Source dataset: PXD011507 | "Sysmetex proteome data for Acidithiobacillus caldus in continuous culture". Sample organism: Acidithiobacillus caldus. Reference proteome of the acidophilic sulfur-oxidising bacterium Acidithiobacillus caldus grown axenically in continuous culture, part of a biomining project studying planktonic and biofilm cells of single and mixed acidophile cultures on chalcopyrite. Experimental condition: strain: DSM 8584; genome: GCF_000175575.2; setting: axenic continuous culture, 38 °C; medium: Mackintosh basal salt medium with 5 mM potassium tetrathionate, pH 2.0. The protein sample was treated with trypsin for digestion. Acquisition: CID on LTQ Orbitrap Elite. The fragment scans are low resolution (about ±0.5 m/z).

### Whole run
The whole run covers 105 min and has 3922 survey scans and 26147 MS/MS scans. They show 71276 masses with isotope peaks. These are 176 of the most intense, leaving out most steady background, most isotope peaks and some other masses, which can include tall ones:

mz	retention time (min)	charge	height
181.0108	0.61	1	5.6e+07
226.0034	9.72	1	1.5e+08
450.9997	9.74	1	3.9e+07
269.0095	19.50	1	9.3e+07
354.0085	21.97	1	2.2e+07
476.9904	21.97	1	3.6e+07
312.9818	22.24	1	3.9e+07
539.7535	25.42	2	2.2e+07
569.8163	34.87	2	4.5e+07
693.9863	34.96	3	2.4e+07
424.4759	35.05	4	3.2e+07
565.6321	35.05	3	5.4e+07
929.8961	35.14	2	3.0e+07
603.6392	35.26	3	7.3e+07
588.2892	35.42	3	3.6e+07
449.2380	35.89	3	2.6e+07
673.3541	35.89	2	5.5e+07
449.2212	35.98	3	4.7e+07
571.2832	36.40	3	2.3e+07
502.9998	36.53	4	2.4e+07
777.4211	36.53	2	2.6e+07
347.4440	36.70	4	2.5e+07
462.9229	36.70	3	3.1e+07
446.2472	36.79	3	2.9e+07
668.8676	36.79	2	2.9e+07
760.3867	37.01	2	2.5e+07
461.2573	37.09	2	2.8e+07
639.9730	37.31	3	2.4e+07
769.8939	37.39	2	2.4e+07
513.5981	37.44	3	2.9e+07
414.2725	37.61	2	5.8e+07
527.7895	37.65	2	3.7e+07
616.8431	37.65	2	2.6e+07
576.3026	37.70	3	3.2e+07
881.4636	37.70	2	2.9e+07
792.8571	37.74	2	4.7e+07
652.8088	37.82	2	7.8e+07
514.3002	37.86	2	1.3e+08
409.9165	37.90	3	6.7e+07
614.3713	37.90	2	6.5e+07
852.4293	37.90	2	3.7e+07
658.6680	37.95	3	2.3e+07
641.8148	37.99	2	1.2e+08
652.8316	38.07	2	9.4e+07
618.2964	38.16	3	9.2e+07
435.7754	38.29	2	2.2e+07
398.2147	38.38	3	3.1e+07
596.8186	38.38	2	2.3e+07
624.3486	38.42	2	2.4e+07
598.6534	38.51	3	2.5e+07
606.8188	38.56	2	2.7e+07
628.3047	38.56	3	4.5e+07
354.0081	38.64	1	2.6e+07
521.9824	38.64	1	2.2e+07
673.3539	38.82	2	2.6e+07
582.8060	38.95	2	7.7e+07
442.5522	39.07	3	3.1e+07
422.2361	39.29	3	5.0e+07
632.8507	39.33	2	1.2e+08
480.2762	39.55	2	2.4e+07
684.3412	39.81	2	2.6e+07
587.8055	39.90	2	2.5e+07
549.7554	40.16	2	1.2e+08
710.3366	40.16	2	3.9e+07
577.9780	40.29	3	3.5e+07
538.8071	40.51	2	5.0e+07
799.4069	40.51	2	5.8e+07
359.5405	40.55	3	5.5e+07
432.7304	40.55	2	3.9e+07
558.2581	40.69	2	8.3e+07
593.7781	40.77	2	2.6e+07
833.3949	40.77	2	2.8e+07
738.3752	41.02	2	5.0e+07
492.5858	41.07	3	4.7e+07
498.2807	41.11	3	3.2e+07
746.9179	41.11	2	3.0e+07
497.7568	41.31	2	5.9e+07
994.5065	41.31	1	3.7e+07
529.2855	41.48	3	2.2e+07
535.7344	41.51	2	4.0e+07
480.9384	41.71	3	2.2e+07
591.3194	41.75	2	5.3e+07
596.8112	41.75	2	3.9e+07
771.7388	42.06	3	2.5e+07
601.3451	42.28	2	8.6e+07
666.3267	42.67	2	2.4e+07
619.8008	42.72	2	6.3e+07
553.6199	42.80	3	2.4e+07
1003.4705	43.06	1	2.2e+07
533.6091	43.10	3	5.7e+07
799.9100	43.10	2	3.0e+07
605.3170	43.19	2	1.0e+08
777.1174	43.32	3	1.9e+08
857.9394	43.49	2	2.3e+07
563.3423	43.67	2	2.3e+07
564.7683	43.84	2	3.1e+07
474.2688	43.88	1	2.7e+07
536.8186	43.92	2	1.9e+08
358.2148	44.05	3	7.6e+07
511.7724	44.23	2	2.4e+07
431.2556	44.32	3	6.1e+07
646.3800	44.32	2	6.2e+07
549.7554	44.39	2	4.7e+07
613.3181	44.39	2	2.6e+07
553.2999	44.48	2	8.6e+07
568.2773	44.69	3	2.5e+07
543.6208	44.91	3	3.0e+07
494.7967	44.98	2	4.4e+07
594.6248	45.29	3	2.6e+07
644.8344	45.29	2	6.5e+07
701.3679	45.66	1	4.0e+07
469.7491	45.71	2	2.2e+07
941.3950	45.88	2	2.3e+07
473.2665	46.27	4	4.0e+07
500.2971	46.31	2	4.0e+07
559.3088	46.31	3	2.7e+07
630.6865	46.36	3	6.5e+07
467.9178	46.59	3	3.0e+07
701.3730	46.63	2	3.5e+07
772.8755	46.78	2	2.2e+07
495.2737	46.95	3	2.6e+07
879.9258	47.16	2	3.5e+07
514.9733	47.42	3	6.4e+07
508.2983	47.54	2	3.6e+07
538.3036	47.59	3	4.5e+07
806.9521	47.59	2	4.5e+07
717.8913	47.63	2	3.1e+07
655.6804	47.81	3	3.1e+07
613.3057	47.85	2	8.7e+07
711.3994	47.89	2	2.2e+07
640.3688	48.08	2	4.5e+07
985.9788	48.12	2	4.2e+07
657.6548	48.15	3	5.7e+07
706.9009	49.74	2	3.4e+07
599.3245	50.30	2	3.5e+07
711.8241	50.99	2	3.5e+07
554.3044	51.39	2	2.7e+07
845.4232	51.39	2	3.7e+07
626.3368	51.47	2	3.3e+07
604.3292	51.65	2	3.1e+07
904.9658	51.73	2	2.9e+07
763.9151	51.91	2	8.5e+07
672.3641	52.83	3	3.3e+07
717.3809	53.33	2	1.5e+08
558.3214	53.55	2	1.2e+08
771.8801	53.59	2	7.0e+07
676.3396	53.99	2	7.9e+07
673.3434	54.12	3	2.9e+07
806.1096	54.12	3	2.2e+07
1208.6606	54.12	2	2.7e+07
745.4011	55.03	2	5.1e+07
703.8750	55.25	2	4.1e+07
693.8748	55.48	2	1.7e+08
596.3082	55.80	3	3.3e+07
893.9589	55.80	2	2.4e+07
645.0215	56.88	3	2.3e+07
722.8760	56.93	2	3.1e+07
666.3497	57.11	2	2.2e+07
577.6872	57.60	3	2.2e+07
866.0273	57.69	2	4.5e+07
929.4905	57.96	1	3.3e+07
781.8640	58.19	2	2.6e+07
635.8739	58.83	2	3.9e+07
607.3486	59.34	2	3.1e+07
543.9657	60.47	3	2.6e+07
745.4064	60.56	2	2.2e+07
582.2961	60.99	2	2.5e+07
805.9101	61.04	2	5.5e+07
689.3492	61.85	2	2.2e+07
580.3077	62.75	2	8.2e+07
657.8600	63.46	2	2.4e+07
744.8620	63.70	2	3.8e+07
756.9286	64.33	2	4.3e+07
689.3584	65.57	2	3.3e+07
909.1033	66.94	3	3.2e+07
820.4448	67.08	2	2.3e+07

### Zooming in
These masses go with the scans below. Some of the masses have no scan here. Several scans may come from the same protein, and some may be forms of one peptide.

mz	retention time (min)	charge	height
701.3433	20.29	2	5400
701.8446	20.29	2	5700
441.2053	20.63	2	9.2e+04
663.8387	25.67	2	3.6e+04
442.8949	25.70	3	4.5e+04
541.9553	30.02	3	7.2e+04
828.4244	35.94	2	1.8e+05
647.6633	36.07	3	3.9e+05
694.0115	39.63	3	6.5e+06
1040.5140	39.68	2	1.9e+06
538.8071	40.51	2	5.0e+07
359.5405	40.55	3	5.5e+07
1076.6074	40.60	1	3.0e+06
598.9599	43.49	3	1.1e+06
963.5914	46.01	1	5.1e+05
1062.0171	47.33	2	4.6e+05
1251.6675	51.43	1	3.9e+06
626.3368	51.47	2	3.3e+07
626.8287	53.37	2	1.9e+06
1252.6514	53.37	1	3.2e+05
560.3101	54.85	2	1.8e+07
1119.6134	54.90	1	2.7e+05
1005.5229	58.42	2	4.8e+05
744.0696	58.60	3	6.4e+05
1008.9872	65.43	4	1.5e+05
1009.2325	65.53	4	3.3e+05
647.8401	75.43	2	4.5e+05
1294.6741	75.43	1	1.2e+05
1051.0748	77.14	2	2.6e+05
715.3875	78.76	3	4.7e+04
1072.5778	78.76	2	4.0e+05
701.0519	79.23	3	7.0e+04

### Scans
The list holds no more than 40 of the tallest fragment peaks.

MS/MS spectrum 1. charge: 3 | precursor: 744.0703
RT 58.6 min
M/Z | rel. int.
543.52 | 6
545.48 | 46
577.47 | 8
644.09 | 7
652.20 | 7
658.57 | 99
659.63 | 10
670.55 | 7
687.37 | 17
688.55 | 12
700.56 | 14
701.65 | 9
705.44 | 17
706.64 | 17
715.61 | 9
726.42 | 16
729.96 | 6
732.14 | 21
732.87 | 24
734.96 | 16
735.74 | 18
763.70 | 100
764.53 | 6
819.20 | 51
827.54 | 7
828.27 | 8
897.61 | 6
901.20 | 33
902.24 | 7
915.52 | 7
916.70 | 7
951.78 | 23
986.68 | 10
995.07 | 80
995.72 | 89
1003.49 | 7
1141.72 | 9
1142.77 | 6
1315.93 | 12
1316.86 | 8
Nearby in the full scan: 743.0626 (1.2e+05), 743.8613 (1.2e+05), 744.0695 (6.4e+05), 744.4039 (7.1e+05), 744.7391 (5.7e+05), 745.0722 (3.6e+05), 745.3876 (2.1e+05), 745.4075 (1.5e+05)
Putative peptide: IQSTFQPIPEPHVEELPIR
Confidence: 90%
Other candidates: nothing close
Labelled peaks:
545.48,y9(2+)
1315.93,y11
658.57,y11(2+)
763.70,y13(2+)
827.54,y14(2+)
901.20,y15(2+)
951.78,y16(2+)
995.07,y17(2+)
577.47,b5
705.44,b6
915.52,b8
1141.72,b10
687.37,b6-H2O
897.61,b8-H2O
1142.77,b10 M+1
1316.86,y11 M+1

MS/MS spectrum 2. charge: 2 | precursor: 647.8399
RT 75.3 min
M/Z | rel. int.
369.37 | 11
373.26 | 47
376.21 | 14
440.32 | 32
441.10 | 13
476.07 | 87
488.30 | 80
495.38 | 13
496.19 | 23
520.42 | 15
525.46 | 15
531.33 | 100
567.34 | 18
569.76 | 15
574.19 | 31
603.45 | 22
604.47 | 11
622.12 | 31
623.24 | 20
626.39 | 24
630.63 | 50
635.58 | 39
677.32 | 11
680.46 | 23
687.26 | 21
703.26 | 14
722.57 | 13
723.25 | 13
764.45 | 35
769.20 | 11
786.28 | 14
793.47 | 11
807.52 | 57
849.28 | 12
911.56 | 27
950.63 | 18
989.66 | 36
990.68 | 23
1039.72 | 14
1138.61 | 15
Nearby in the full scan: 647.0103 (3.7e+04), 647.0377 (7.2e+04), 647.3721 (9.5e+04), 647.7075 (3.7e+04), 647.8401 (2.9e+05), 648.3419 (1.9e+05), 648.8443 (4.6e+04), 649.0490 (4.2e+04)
Putative peptide: [Carbamyl]-LVQFIYDPEK
Confidence: 85%
Other candidates: something else (15%)
Labelled peaks:
373.26,y3
488.30,y4
764.45,y6
911.56,y7
520.42,y8(2+)
1138.61,y9
569.76,y9(2+)
531.33,b4
807.52,b6
626.39,b5-H2O

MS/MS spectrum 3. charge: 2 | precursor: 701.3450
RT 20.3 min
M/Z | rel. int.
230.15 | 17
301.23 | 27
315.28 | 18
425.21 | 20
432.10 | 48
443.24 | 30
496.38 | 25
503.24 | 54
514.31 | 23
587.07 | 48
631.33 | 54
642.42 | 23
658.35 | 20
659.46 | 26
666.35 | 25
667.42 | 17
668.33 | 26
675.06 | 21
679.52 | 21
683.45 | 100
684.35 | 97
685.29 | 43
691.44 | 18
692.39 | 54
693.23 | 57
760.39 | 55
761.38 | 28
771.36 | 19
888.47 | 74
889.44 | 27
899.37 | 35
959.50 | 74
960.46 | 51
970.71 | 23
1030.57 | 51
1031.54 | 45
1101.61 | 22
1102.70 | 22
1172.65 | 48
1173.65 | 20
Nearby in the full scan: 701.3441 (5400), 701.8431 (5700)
Putative peptide: TQAAAAQEQAEQR
Confidence: 99%
Other candidates: nothing close
Labelled peaks:
432.10,y3
503.24,y4
631.33,y5
760.39,y6
888.47,y7
959.50,y8
1030.57,y9
1101.61,y10
1172.65,y11
587.07,y11(2+)
230.15,b2
301.23,b3
443.24,b5
514.31,b6
642.42,b7
771.36,b8
899.37,b9
425.21,b5-H2O
692.39,prec-H2O(2+)
761.38,y6 M+1
889.44,y7 M+1
960.46,y8 M+1
1173.65,y11 M+1

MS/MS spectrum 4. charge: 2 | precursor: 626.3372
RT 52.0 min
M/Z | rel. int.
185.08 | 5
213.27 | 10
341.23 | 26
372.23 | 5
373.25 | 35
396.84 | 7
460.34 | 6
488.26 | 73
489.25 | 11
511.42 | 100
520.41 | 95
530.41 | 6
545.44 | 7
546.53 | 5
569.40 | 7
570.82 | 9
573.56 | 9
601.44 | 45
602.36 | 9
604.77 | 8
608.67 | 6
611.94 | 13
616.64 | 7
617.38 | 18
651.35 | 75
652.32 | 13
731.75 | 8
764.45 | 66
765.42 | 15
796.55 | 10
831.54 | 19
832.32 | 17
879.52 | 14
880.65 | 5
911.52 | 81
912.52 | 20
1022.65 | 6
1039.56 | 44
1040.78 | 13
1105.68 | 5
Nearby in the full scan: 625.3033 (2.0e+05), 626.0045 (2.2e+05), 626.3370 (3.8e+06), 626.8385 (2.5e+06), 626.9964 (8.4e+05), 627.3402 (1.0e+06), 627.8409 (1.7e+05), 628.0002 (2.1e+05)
Compared with scan 2, the neutral mass is about 43.01 Da lighter. Shared peaks include that scan's y3, y4, y6, y7 and y8(2+).
Putative peptide: LVQFIYDPEK
Confidence: 99%
Other candidates: nothing close
Labelled peaks:
373.25,y3
488.26,y4
651.35,y5
764.45,y6
911.52,y7
1039.56,y8
520.41,y8(2+)
213.27,b2
341.23,b3
601.44,b5
879.52,b7
1105.68,b9
1022.65,y8-NH3
511.42,y8-H2O(2+)
185.08,a2
460.34,a4
617.38,prec-H2O(2+)
489.25,y4 M+1
602.36,b5 M+1
652.32,y5 M+1
765.42,y6 M+1
880.65,b7 M+1
912.52,y7 M+1

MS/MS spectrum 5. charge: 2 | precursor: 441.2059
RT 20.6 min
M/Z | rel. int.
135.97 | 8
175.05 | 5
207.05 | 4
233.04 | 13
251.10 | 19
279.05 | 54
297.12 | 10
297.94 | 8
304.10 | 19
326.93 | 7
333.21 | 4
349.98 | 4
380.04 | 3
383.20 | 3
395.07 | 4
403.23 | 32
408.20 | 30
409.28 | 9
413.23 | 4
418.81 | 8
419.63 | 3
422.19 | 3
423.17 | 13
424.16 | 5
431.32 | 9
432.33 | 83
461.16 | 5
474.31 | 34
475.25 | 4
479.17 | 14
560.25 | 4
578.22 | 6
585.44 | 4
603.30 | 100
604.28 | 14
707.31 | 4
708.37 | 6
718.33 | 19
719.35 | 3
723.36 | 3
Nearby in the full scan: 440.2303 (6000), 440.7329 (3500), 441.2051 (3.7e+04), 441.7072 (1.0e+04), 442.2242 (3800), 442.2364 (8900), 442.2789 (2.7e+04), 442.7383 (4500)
Putative peptide: YDEAVER
Confidence: 99%
Other candidates: nothing close
Labelled peaks:
175.05,y1
304.10,y2
403.23,y3
474.31,y4
603.30,y5
718.33,y6
279.05,b2
408.20,b3
479.17,b4
578.22,b5
707.31,b6
585.44,y5-H2O
461.16,b4-H2O
560.25,b5-H2O
251.10,a2
380.04,a3
432.33,prec-H2O(2+)
409.28,b3 M+1
475.25,y4 M+1
604.28,y5 M+1
719.35,y6 M+1

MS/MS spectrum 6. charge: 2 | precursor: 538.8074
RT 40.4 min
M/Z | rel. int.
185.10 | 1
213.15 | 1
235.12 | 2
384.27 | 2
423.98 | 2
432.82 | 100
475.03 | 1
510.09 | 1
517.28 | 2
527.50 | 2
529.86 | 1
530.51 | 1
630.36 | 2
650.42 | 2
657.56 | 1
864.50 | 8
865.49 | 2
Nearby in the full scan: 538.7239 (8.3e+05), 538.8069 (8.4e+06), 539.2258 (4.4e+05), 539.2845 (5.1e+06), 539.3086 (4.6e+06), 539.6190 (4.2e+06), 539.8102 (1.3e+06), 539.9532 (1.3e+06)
Putative peptide: VIPHINMPR
Confidence: 99%
Other candidates: nothing close
Labelled peaks:
630.36,y5
864.50,y7
432.82,y7(2+)
865.49,y7 M+1

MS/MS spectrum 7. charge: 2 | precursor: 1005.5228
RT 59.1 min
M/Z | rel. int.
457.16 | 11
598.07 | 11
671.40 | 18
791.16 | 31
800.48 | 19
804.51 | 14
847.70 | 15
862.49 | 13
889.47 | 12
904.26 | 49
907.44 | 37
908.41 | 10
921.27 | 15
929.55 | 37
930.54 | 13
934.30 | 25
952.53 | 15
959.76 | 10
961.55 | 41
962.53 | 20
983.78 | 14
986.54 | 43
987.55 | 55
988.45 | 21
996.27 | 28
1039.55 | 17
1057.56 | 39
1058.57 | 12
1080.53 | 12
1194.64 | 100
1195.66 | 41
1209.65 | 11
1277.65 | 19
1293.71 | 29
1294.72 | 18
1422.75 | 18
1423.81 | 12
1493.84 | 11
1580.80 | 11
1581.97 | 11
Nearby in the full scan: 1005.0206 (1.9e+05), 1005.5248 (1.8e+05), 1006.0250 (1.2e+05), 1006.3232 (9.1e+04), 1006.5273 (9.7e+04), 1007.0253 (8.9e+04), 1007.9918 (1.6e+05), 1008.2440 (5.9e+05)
Putative peptide: SDLLSAEVHQEEAQLALR at M+1
Confidence: 99%
Other candidates: nothing close
Labelled peaks:
671.40,y6
800.48,y7
929.55,y8
1057.56,y9
1194.64,y10
598.07,y10(2+)
1293.71,y11
1422.75,y12
1493.84,y13
1580.80,y14
791.16,y14(2+)
847.70,y15(2+)
904.26,y16(2+)
961.55,y17(2+)
952.53,b9
1080.53,b10
1209.65,b11
1039.55,y9-H2O
996.27,prec-H2O(2+)
930.54,y8 M+1
1058.57,y9 M+1
1195.66,y10 M+1
1294.72,y11 M+1
1423.81,y12 M+1
1581.97,y14 M+1

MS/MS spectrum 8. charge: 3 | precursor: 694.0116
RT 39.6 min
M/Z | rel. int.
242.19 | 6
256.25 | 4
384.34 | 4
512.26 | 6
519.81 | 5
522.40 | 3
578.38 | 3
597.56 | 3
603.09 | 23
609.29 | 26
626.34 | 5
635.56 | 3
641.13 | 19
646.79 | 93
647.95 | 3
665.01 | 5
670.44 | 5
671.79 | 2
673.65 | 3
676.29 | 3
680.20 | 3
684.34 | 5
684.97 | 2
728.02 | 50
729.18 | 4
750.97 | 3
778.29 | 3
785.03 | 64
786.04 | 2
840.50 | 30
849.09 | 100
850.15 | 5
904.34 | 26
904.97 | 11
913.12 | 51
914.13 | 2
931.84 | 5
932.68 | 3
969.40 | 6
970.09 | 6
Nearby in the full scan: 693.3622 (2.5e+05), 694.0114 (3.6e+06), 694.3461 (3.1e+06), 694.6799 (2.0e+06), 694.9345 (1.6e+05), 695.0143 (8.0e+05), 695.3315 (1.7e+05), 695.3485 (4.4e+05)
Putative peptide: AALQQNPAMLEAHAESAEAK
Confidence: 90%
Other candidates: nothing close
Labelled peaks:
578.38,y11(2+)
728.02,y14(2+)
785.03,y15(2+)
849.09,y16(2+)
913.12,y17(2+)
969.40,y18(2+)
646.79,y18(3+)
256.25,b3
384.34,b4
512.26,b5
626.34,b6
519.81,b10(2+)
603.09,y17-H2O(3+)
609.29,b6-NH3 or y17(3+)
641.13,y18-NH3(3+) or y18-H2O(3+)
904.34,y17-H2O(2+) or y17-NH3(2+)

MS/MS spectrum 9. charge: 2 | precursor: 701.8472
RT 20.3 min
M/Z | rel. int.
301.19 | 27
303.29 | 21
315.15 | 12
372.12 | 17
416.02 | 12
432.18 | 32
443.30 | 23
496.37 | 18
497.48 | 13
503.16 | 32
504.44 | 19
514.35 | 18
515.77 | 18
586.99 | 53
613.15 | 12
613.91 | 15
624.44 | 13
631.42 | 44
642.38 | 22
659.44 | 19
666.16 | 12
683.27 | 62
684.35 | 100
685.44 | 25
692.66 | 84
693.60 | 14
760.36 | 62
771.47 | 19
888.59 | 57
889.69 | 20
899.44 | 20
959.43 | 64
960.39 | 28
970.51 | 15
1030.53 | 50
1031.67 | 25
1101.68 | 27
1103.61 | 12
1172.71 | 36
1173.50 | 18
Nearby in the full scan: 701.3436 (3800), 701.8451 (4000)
Putative peptide: TQAAAAQEQAEQR at M+1
Confidence: 99%
Other candidates: nothing close
Labelled peaks:
303.29,y2
432.18,y3
503.16,y4
631.42,y5
760.36,y6
888.59,y7
959.43,y8
1030.53,y9
515.77,y9(2+)
1101.68,y10
1172.71,y11
586.99,y11(2+)
301.19,b3
372.12,b4
443.30,b5
514.35,b6
642.38,b7
771.47,b8
899.44,b9
970.51,b10
496.37,b6-H2O
624.44,b7-H2O
692.66,prec-H2O(2+)
889.69,y7 M+1
960.39,y8 M+1
1031.67,y9 M+1

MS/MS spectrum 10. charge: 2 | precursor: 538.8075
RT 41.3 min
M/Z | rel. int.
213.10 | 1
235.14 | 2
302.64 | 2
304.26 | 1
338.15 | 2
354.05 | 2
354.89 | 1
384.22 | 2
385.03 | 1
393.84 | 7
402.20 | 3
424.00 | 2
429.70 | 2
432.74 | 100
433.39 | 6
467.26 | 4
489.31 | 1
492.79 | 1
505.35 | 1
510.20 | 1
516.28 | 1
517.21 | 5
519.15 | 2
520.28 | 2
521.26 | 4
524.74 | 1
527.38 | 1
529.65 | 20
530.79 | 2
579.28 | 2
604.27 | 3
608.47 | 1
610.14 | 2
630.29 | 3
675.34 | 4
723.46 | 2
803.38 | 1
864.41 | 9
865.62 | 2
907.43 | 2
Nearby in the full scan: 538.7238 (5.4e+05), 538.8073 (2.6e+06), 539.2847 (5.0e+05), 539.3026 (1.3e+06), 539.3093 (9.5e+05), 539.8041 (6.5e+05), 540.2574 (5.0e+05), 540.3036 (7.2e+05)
Same precursor as scan 6. Shared peaks include that scan's y5, y7 and y7(2+).
Putative peptide: VIPHINMPR
Confidence: 99%
Other candidates: nothing close
Labelled peaks:
517.21,y4
630.29,y5
864.41,y7
432.74,y7(2+)
529.65,prec-H2O(2+)

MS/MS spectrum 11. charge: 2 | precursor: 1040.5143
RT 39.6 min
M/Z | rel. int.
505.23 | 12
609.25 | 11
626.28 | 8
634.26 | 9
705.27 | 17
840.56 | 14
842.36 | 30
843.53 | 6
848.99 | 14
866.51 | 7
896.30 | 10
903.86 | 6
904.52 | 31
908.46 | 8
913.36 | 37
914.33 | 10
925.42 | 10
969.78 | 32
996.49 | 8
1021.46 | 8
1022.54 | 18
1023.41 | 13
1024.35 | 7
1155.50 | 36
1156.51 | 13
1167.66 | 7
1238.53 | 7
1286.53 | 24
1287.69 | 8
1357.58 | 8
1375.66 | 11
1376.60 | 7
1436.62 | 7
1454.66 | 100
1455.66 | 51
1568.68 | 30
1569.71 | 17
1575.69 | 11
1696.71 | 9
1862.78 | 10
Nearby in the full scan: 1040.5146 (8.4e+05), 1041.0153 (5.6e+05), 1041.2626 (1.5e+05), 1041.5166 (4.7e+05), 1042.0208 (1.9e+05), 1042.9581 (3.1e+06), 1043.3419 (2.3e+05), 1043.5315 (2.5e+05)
The same neutral mass as scan 8, in a different charge state and at about the same time. Recurring here: that scan's b6, y16(2+) and y18(2+).
Putative peptide: AALQQNPAMLEAHAESAEAK
Confidence: 99%
Other candidates: nothing close
Labelled peaks:
505.23,y5
634.26,y6
842.36,y8
913.36,y9
1155.50,y11
1286.53,y12
1357.58,y13
1454.66,y14
1568.68,y15
1696.71,y16
848.99,y16(2+)
969.78,y18(2+)
626.28,b6
925.42,b9
1167.66,b11
1238.53,b12
1375.66,b13
1575.69,b15
1862.78,b18
896.30,y9-NH3
1436.62,y14-H2O
903.86,y17-H2O(2+)
609.25,b6-NH3
908.46,b9-NH3
1021.46,b10-NH3
705.27,y7 or b7-H2O
843.53,y8 M+1
914.33,y9 M+1
1156.51,y11 M+1
1287.69,y12 M+1
1376.60,b13 M+1
1455.66,y14 M+1
1569.71,y15 M+1

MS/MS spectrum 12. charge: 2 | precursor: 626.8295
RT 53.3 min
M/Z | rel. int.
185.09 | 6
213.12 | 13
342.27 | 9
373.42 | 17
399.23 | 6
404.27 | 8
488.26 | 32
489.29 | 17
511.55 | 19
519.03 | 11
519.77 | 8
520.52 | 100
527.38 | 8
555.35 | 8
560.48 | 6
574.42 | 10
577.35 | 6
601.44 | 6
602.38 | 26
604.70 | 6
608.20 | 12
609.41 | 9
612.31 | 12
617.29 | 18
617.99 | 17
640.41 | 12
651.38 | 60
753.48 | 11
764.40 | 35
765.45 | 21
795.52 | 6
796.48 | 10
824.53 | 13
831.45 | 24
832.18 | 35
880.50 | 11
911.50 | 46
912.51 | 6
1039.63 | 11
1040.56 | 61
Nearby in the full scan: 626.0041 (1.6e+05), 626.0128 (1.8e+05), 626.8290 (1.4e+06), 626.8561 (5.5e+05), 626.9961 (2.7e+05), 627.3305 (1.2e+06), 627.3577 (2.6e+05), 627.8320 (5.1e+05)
Against scan 4, this peptide measures about 0.98 Da heavier. Shared peaks include scan 4's b2, y4, y5, y6 and y7.
Putative peptide: LVQ[Deamidated]FIYDPEK
Confidence: 99%
Other candidates: nothing close
Labelled peaks:
488.26,y4
651.38,y5
764.40,y6
911.50,y7
1040.56,y8
213.12,b2
342.27,b3
489.29,b4
602.38,b5
765.45,b6
880.50,b7
185.09,a2
574.42,a5
617.99,prec-H2O(2+)
912.51,y7 M+1

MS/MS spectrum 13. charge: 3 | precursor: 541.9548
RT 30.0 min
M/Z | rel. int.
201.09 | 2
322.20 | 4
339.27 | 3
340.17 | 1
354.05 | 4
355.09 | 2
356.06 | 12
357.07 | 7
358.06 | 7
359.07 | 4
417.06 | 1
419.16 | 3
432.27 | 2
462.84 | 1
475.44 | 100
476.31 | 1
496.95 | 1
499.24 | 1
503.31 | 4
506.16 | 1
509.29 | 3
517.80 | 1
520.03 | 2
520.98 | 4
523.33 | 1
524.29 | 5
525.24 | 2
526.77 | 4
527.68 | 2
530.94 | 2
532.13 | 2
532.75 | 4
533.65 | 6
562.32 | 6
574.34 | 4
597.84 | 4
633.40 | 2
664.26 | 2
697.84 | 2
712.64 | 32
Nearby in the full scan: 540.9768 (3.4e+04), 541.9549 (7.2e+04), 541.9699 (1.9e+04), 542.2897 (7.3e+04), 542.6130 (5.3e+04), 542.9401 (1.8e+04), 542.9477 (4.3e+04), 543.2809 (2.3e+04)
Putative peptide: VTPGIRPAQAAGDDQK
Confidence: 45%
Other candidates: something else (55%)
Labelled peaks:
562.32,y5
712.64,y14(2+)
475.44,y14(3+)

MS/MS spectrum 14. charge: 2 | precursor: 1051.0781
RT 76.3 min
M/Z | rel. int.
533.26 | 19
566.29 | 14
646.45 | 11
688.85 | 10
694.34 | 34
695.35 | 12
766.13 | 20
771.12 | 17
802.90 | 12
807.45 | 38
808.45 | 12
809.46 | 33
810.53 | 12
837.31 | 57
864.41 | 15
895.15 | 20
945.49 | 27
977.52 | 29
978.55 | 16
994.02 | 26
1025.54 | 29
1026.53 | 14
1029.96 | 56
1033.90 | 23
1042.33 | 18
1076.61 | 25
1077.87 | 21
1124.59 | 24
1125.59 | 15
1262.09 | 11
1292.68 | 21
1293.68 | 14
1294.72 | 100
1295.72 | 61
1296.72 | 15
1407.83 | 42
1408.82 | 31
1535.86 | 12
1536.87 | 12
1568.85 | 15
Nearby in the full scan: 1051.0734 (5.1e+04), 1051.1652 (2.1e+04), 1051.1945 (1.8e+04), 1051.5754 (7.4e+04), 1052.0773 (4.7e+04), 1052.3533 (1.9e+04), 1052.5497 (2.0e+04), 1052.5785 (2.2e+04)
Putative peptide: VLTDHQIGLVTDYLWSLK
Confidence: 99%
Other candidates: nothing close
Labelled peaks:
533.26,y4
646.45,y5
809.46,y6
1025.54,y8
1124.59,y9
1294.72,y11
1407.83,y12
1535.86,y13
837.31,y14(2+)
945.49,y16(2+)
566.29,b5
694.34,b6
807.45,b7
864.41,b8
977.52,b9
1076.61,b10
1292.68,b12
1568.85,b14
1042.33,prec-H2O(2+)
695.35,b6 M+1
808.45,b7 M+1
810.53,y6 M+1
978.55,b9 M+1
1026.53,y8 M+1
1125.59,y9 M+1
1293.68,b12 M+1
1295.72,y11 M+1
1408.82,y12 M+1
1536.87,y13 M+1

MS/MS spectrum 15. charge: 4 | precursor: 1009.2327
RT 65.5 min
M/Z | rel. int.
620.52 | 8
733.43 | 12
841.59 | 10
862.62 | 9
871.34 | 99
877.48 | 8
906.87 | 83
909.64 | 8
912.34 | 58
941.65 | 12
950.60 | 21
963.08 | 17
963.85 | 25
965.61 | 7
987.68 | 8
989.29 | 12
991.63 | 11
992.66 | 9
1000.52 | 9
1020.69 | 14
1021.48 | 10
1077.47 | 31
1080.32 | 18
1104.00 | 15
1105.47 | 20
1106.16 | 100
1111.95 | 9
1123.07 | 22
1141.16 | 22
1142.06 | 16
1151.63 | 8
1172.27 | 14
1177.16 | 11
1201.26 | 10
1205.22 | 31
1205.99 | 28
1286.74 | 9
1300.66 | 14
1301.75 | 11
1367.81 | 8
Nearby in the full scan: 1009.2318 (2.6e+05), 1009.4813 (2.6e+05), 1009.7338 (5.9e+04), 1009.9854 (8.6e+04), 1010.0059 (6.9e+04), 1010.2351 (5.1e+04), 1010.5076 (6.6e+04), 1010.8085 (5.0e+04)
Putative peptide: ATFNSFGANQFDPNLGAAGLDIAPGNLDHPSGYHNFGTK at M+1
Confidence: 35%
Other candidates: ATFNSFGANQFDPNLGAAGLDIAPGN[Deamidated]LDHPSGYHNFGTK (15%); ATFNSFGANQFDPNLGAAGLDIAPGNLDHPSGYHN[Deamidated]FGTK (15%); ATFNSFGANQFDPN[Deamidated]LGAAGLDIAPGNLDHPSGYHNFGTK (10%); something else (25%)
Labelled peaks (top candidate):
871.34,y16(2+)
906.87,y17(2+)
963.08,y18(2+)
1020.69,y19(2+)
1077.47,y20(2+)
1105.47,y21(2+)
1141.16,y22(2+)
1205.22,y24(2+)
1300.66,b12
1111.95,b22(2+)
841.59,y25(3+) or b16(2+)
1301.75,b12 M+1

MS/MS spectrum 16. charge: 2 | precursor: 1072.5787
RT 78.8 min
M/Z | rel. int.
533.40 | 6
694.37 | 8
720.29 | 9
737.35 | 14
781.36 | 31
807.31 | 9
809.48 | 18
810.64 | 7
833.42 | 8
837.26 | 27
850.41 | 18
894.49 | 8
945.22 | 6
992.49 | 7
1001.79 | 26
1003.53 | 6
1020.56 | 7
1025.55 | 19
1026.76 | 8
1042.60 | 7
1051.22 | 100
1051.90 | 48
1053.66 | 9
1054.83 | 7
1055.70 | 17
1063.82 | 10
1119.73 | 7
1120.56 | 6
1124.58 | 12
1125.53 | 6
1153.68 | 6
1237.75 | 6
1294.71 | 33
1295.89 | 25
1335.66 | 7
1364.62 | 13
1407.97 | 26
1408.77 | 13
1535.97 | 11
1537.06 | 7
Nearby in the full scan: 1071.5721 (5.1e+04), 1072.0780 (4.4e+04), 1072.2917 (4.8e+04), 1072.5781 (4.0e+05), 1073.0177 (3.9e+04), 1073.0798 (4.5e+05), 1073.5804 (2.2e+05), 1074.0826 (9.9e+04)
Against scan 14, this peptide measures about 43.00 Da heavier. Shared peaks include scan 14's y6, y8, y9, y11, y12, y13, y14(2+) and y16(2+). Moved by the same mass: scan 14's b6 to 737.35, b7 to 850.41, b9 to 1020.56, b10 to 1119.73, b12 to 1335.66.
Putative peptide: [Carbamyl]-VLTDHQIGLVTDYLWSLK
Confidence: 85%
Other candidates: something else (15%)
Labelled peaks:
533.40,y4
809.48,y6
1025.55,y8
1124.58,y9
1237.75,y10
1294.71,y11
1407.97,y12
1535.97,y13
837.26,y14(2+)
894.49,y15(2+)
945.22,y16(2+)
1001.79,y17(2+)
737.35,b6
850.41,b7
1020.56,b9
1119.73,b10
1335.66,b12
720.29,b6-NH3
833.42,b7-NH3
1003.53,b9-NH3
1063.82,prec-H2O(2+)
810.64,y6 M+1
1120.56,b10 M+1
1125.53,y9 M+1
1295.89,y11 M+1
1408.77,y12 M+1
1537.06,y13 M+1

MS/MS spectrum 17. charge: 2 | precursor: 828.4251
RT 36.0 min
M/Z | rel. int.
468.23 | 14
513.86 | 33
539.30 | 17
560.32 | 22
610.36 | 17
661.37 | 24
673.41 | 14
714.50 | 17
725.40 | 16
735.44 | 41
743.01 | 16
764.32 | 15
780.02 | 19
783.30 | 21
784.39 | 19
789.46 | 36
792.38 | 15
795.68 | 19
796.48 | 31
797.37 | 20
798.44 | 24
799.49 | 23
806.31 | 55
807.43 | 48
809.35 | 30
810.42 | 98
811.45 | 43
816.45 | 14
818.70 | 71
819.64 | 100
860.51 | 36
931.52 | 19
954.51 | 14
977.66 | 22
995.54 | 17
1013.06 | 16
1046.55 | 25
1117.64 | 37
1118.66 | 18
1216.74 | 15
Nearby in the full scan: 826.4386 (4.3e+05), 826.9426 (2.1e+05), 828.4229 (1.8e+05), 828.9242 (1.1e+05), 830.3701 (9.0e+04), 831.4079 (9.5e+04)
Putative peptide: APAAEVADAAQTGQTVR
Confidence: 99%
Other candidates: nothing close
Labelled peaks:
560.32,y5
661.37,y6
789.46,y7
860.51,y8
931.52,y9
1046.55,y10
1117.64,y11
1216.74,y12
673.41,y13(2+)
539.30,b6
610.36,b7
725.40,b8
796.48,b9
995.54,b11
819.64,prec-H2O(2+)
797.37,b9 M+1
1118.66,y11 M+1

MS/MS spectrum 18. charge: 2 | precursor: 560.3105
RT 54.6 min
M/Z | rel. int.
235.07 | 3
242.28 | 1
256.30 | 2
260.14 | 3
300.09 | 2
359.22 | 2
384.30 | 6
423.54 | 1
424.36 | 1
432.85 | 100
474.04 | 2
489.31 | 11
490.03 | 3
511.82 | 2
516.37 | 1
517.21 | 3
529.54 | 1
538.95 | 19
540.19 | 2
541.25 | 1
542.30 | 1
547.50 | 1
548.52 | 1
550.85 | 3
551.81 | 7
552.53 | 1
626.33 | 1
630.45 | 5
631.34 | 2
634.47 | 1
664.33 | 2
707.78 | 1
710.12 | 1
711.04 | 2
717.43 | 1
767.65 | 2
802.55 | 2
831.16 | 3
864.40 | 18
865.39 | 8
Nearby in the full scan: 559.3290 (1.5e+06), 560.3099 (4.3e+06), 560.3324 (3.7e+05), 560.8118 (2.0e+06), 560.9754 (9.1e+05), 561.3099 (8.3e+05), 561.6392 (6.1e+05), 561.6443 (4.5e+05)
Compared with scan 10, this peptide measures about 43.01 Da heavier. Recurring here: that scan's y4, y5, y7 and y7(2+).
Putative peptide: [Carbamyl]-VIPHINMPR
Confidence: 85%
Other candidates: something else (15%)
Labelled peaks:
517.21,y4
630.45,y5
384.30,y6(2+)
864.40,y7
432.85,y7(2+)
489.31,y8(2+)
631.34,y5 M+1
865.39,y7 M+1

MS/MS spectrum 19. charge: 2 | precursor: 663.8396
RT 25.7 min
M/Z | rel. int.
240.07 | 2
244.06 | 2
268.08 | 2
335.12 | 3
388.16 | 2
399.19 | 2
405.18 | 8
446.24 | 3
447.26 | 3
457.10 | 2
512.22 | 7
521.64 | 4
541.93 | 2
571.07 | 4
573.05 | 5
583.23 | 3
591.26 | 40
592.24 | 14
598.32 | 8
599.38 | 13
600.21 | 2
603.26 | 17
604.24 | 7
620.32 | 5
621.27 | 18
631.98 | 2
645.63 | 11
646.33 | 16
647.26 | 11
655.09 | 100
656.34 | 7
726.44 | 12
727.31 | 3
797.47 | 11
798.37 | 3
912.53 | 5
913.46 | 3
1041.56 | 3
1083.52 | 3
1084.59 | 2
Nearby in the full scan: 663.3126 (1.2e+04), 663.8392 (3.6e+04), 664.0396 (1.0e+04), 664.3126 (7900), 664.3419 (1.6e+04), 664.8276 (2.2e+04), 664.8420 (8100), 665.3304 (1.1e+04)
Putative peptide: EGVEDAAGPTRPK
Confidence: 99%
Other candidates: nothing close
Labelled peaks:
244.06,y2
598.32,y5
726.44,y7
797.47,y8
399.19,y8(2+)
912.53,y9
1041.56,y10
599.38,y12(2+)
1083.52,b11
591.26,b12(2+)
268.08,b3-H2O
512.22,b5-H2O
583.23,b6-H2O
655.09,prec-H2O(2+)
727.31,y7 M+1
913.46,y9 M+1
1084.59,b11 M+1

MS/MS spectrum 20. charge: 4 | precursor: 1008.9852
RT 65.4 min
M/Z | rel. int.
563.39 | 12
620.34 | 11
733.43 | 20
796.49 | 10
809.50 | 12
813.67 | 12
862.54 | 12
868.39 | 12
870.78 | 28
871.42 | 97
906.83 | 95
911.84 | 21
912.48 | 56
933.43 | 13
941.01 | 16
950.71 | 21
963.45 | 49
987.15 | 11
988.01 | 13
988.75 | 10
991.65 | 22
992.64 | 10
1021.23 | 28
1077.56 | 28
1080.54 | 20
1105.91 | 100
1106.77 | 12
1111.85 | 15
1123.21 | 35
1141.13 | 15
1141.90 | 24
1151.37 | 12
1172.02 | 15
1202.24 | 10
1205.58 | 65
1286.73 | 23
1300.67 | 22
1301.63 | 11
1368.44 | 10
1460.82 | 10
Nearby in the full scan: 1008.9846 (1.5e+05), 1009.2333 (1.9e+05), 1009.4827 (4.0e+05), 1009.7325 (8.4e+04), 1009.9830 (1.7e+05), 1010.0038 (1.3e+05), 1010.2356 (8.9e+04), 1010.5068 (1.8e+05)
Putative peptide: ATFNSFGANQFDPNLGAAGLDIAPGNLDHPSGYHNFGTK
Confidence: 60%
Other candidates: something else (40%)
Labelled peaks:
906.83,y17(2+)
963.45,y18(2+)
1105.91,y21(2+)
1141.13,y22(2+)
1205.58,y24(2+)
796.49,b8
1300.67,b12
941.01,b19(2+)
1111.85,b22(2+)
988.75,b20-H2O(2+)
1301.63,b12 M+1

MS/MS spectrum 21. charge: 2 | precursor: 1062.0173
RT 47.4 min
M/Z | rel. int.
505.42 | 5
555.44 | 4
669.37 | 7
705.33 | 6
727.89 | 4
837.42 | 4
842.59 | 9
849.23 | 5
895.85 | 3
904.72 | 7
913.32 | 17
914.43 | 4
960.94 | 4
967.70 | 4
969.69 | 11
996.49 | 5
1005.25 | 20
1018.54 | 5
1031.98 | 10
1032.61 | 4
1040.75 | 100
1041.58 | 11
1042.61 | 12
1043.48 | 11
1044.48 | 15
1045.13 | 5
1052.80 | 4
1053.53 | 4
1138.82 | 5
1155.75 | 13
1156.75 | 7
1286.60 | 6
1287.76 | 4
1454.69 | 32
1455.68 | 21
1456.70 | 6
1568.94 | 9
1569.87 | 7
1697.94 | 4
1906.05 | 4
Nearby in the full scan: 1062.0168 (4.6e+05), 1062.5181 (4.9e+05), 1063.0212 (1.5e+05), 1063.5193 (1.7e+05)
Relative to scan 11, the neutral mass is about 43.01 Da heavier. Recurring here: scan 11's y5, y8, y11, y12, y14, y15, y16(2+) and y18(2+). Shifted by that mass: that scan's b6 to 669.37, b18 to 1906.05.
Putative peptide: [Carbamyl]-AALQQNPAMLEAHAESAEAK
Confidence: 85%
Other candidates: something else (15%)
Labelled peaks:
505.42,y5
705.33,y7
842.59,y8
1042.61,y10
1155.75,y11
1286.60,y12
1454.69,y14
727.89,y14(2+)
1568.94,y15
849.23,y16(2+)
969.69,y18(2+)
1005.25,y19(2+)
555.44,b5
669.37,b6
837.42,b8
1906.05,b18
913.32,y9 or y17(2+)
1156.75,y11 M+1
1287.76,y12 M+1
1455.68,y14 M+1
1569.87,y15 M+1

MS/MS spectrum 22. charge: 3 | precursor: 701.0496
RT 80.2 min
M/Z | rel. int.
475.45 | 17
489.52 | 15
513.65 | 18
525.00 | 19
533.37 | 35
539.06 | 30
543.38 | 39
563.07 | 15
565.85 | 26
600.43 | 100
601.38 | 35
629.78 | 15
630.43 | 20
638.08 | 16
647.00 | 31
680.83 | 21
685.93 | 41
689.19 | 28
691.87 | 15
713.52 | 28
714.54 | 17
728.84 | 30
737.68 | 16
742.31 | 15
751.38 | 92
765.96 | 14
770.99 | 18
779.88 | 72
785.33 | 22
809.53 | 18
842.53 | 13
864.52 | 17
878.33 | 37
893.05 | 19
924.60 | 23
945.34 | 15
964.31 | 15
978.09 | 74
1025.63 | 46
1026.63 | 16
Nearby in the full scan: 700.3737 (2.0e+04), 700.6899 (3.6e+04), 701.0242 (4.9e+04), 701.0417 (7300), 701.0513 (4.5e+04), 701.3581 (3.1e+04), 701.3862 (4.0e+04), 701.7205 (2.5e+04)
Same neutral mass as scan 14, in a different charge state, but 4 min later. The peaks in common include that scan's b8, y4, y6, y8 and y16(2+).
Putative peptide: VLTDHQIGLVTDYLWSLK
Confidence: 99%
Other candidates: nothing close
Labelled peaks:
533.37,y4
809.53,y6
924.60,y7
1025.63,y8
563.07,y9(2+)
945.34,y16(2+)
864.52,b8
489.52,b9(2+)
539.06,b10(2+)
647.00,b12(2+)
878.33,b15(2+)
978.09,b17(2+)
638.08,b12-H2O(2+)
1026.63,y8 M+1

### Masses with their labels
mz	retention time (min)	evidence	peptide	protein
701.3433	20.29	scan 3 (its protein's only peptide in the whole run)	TQAAAAQEQAEQR	histidine kinase (A0A1E7YTA0) (rests on one peptide)
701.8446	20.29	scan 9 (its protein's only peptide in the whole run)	TQAAAAQEQAEQR at M+1	histidine kinase (A0A1E7YTA0) (rests on one peptide)
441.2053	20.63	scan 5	YDEAVER	Transporter (A0A1E7YTD1)
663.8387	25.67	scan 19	EGVEDAAGPTRPK	pyrF
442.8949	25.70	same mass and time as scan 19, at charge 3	EGVEDAAGPTRPK	pyrF
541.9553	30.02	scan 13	VTPGIRPAQAAGDDQK (only a guess)	pyrF, if the peptide is right
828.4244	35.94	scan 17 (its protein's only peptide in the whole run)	APAAEVADAAQTGQTVR	Cyclic di-GMP-binding protein (A0A1E7YXU4) (rests on one peptide)
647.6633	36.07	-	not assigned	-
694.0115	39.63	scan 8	AALQQNPAMLEAHAESAEAK	Transporter (A0A1E7YTD1)
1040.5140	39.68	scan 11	AALQQNPAMLEAHAESAEAK	Transporter (A0A1E7YTD1)
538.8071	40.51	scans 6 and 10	VIPHINMPR	Sulfur oxidation c-type cytochrome SoxX (A0A1E7YLZ6)
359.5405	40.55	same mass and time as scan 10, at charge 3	VIPHINMPR	Sulfur oxidation c-type cytochrome SoxX (A0A1E7YLZ6)
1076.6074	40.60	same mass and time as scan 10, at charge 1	VIPHINMPR	Sulfur oxidation c-type cytochrome SoxX (A0A1E7YLZ6)
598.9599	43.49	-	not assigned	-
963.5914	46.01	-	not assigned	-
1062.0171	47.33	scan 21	[Carbamyl]-AALQQNPAMLEAHAESAEAK	Transporter (A0A1E7YTD1)
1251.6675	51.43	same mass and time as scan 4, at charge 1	LVQFIYDPEK	Sulfur oxidation c-type cytochrome SoxX (A0A1E7YLZ6)
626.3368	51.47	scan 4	LVQFIYDPEK	Sulfur oxidation c-type cytochrome SoxX (A0A1E7YLZ6)
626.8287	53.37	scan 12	LVQ[Deamidated]FIYDPEK	Sulfur oxidation c-type cytochrome SoxX (A0A1E7YLZ6)
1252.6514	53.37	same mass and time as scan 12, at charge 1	LVQ[Deamidated]FIYDPEK	Sulfur oxidation c-type cytochrome SoxX (A0A1E7YLZ6)
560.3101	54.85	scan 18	[Carbamyl]-VIPHINMPR	Sulfur oxidation c-type cytochrome SoxX (A0A1E7YLZ6)
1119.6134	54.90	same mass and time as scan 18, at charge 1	[Carbamyl]-VIPHINMPR	Sulfur oxidation c-type cytochrome SoxX (A0A1E7YLZ6)
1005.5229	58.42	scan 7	SDLLSAEVHQEEAQLALR at M+1	Transporter (A0A1E7YTD1)
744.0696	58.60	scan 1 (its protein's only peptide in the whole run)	IQSTFQPIPEPHVEELPIR	DUF155 domain-containing protein (A0A1E7YQ64) (rests on one peptide)
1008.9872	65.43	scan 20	ATFNSFGANQFDPNLGAAGLDIAPGNLDHPSGYHNFGTK (uncertain)	Transporter (A0A1E7YTD1), if the peptide is right
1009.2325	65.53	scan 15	ATFNSFGANQFDPNLGAAGLDIAPGNLDHPSGYHNFGTK at M+1 (only a guess)	Transporter (A0A1E7YTD1), if the peptide is right
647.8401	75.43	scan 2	[Carbamyl]-LVQFIYDPEK	Sulfur oxidation c-type cytochrome SoxX (A0A1E7YLZ6)
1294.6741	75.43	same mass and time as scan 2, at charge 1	[Carbamyl]-LVQFIYDPEK	Sulfur oxidation c-type cytochrome SoxX (A0A1E7YLZ6)
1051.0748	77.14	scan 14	VLTDHQIGLVTDYLWSLK	Sulfur oxidation c-type cytochrome SoxX (A0A1E7YLZ6)
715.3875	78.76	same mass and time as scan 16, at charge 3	[Carbamyl]-VLTDHQIGLVTDYLWSLK	Sulfur oxidation c-type cytochrome SoxX (A0A1E7YLZ6)
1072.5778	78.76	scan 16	[Carbamyl]-VLTDHQIGLVTDYLWSLK	Sulfur oxidation c-type cytochrome SoxX (A0A1E7YLZ6)
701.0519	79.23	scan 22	VLTDHQIGLVTDYLWSLK	Sulfur oxidation c-type cytochrome SoxX (A0A1E7YLZ6)

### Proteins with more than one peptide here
- Scans 2, 4, 6, 10, 12, 14, 16, 18 and 22: 3 peptides of Sulfur oxidation c-type cytochrome SoxX (BAE27_09490, A0A1E7YLZ6). These scans cover residues 88-106 and 112-129 of its 129 residues.
- Scans 5, 7, 8, 11 and 21: 3 peptides of Transporter (BAE27_14430, A0A1E7YTD1). These scans cover residues 35-54, 216-233 and 440-446 of its 476 residues. Scans 15 and 20 may belong here too.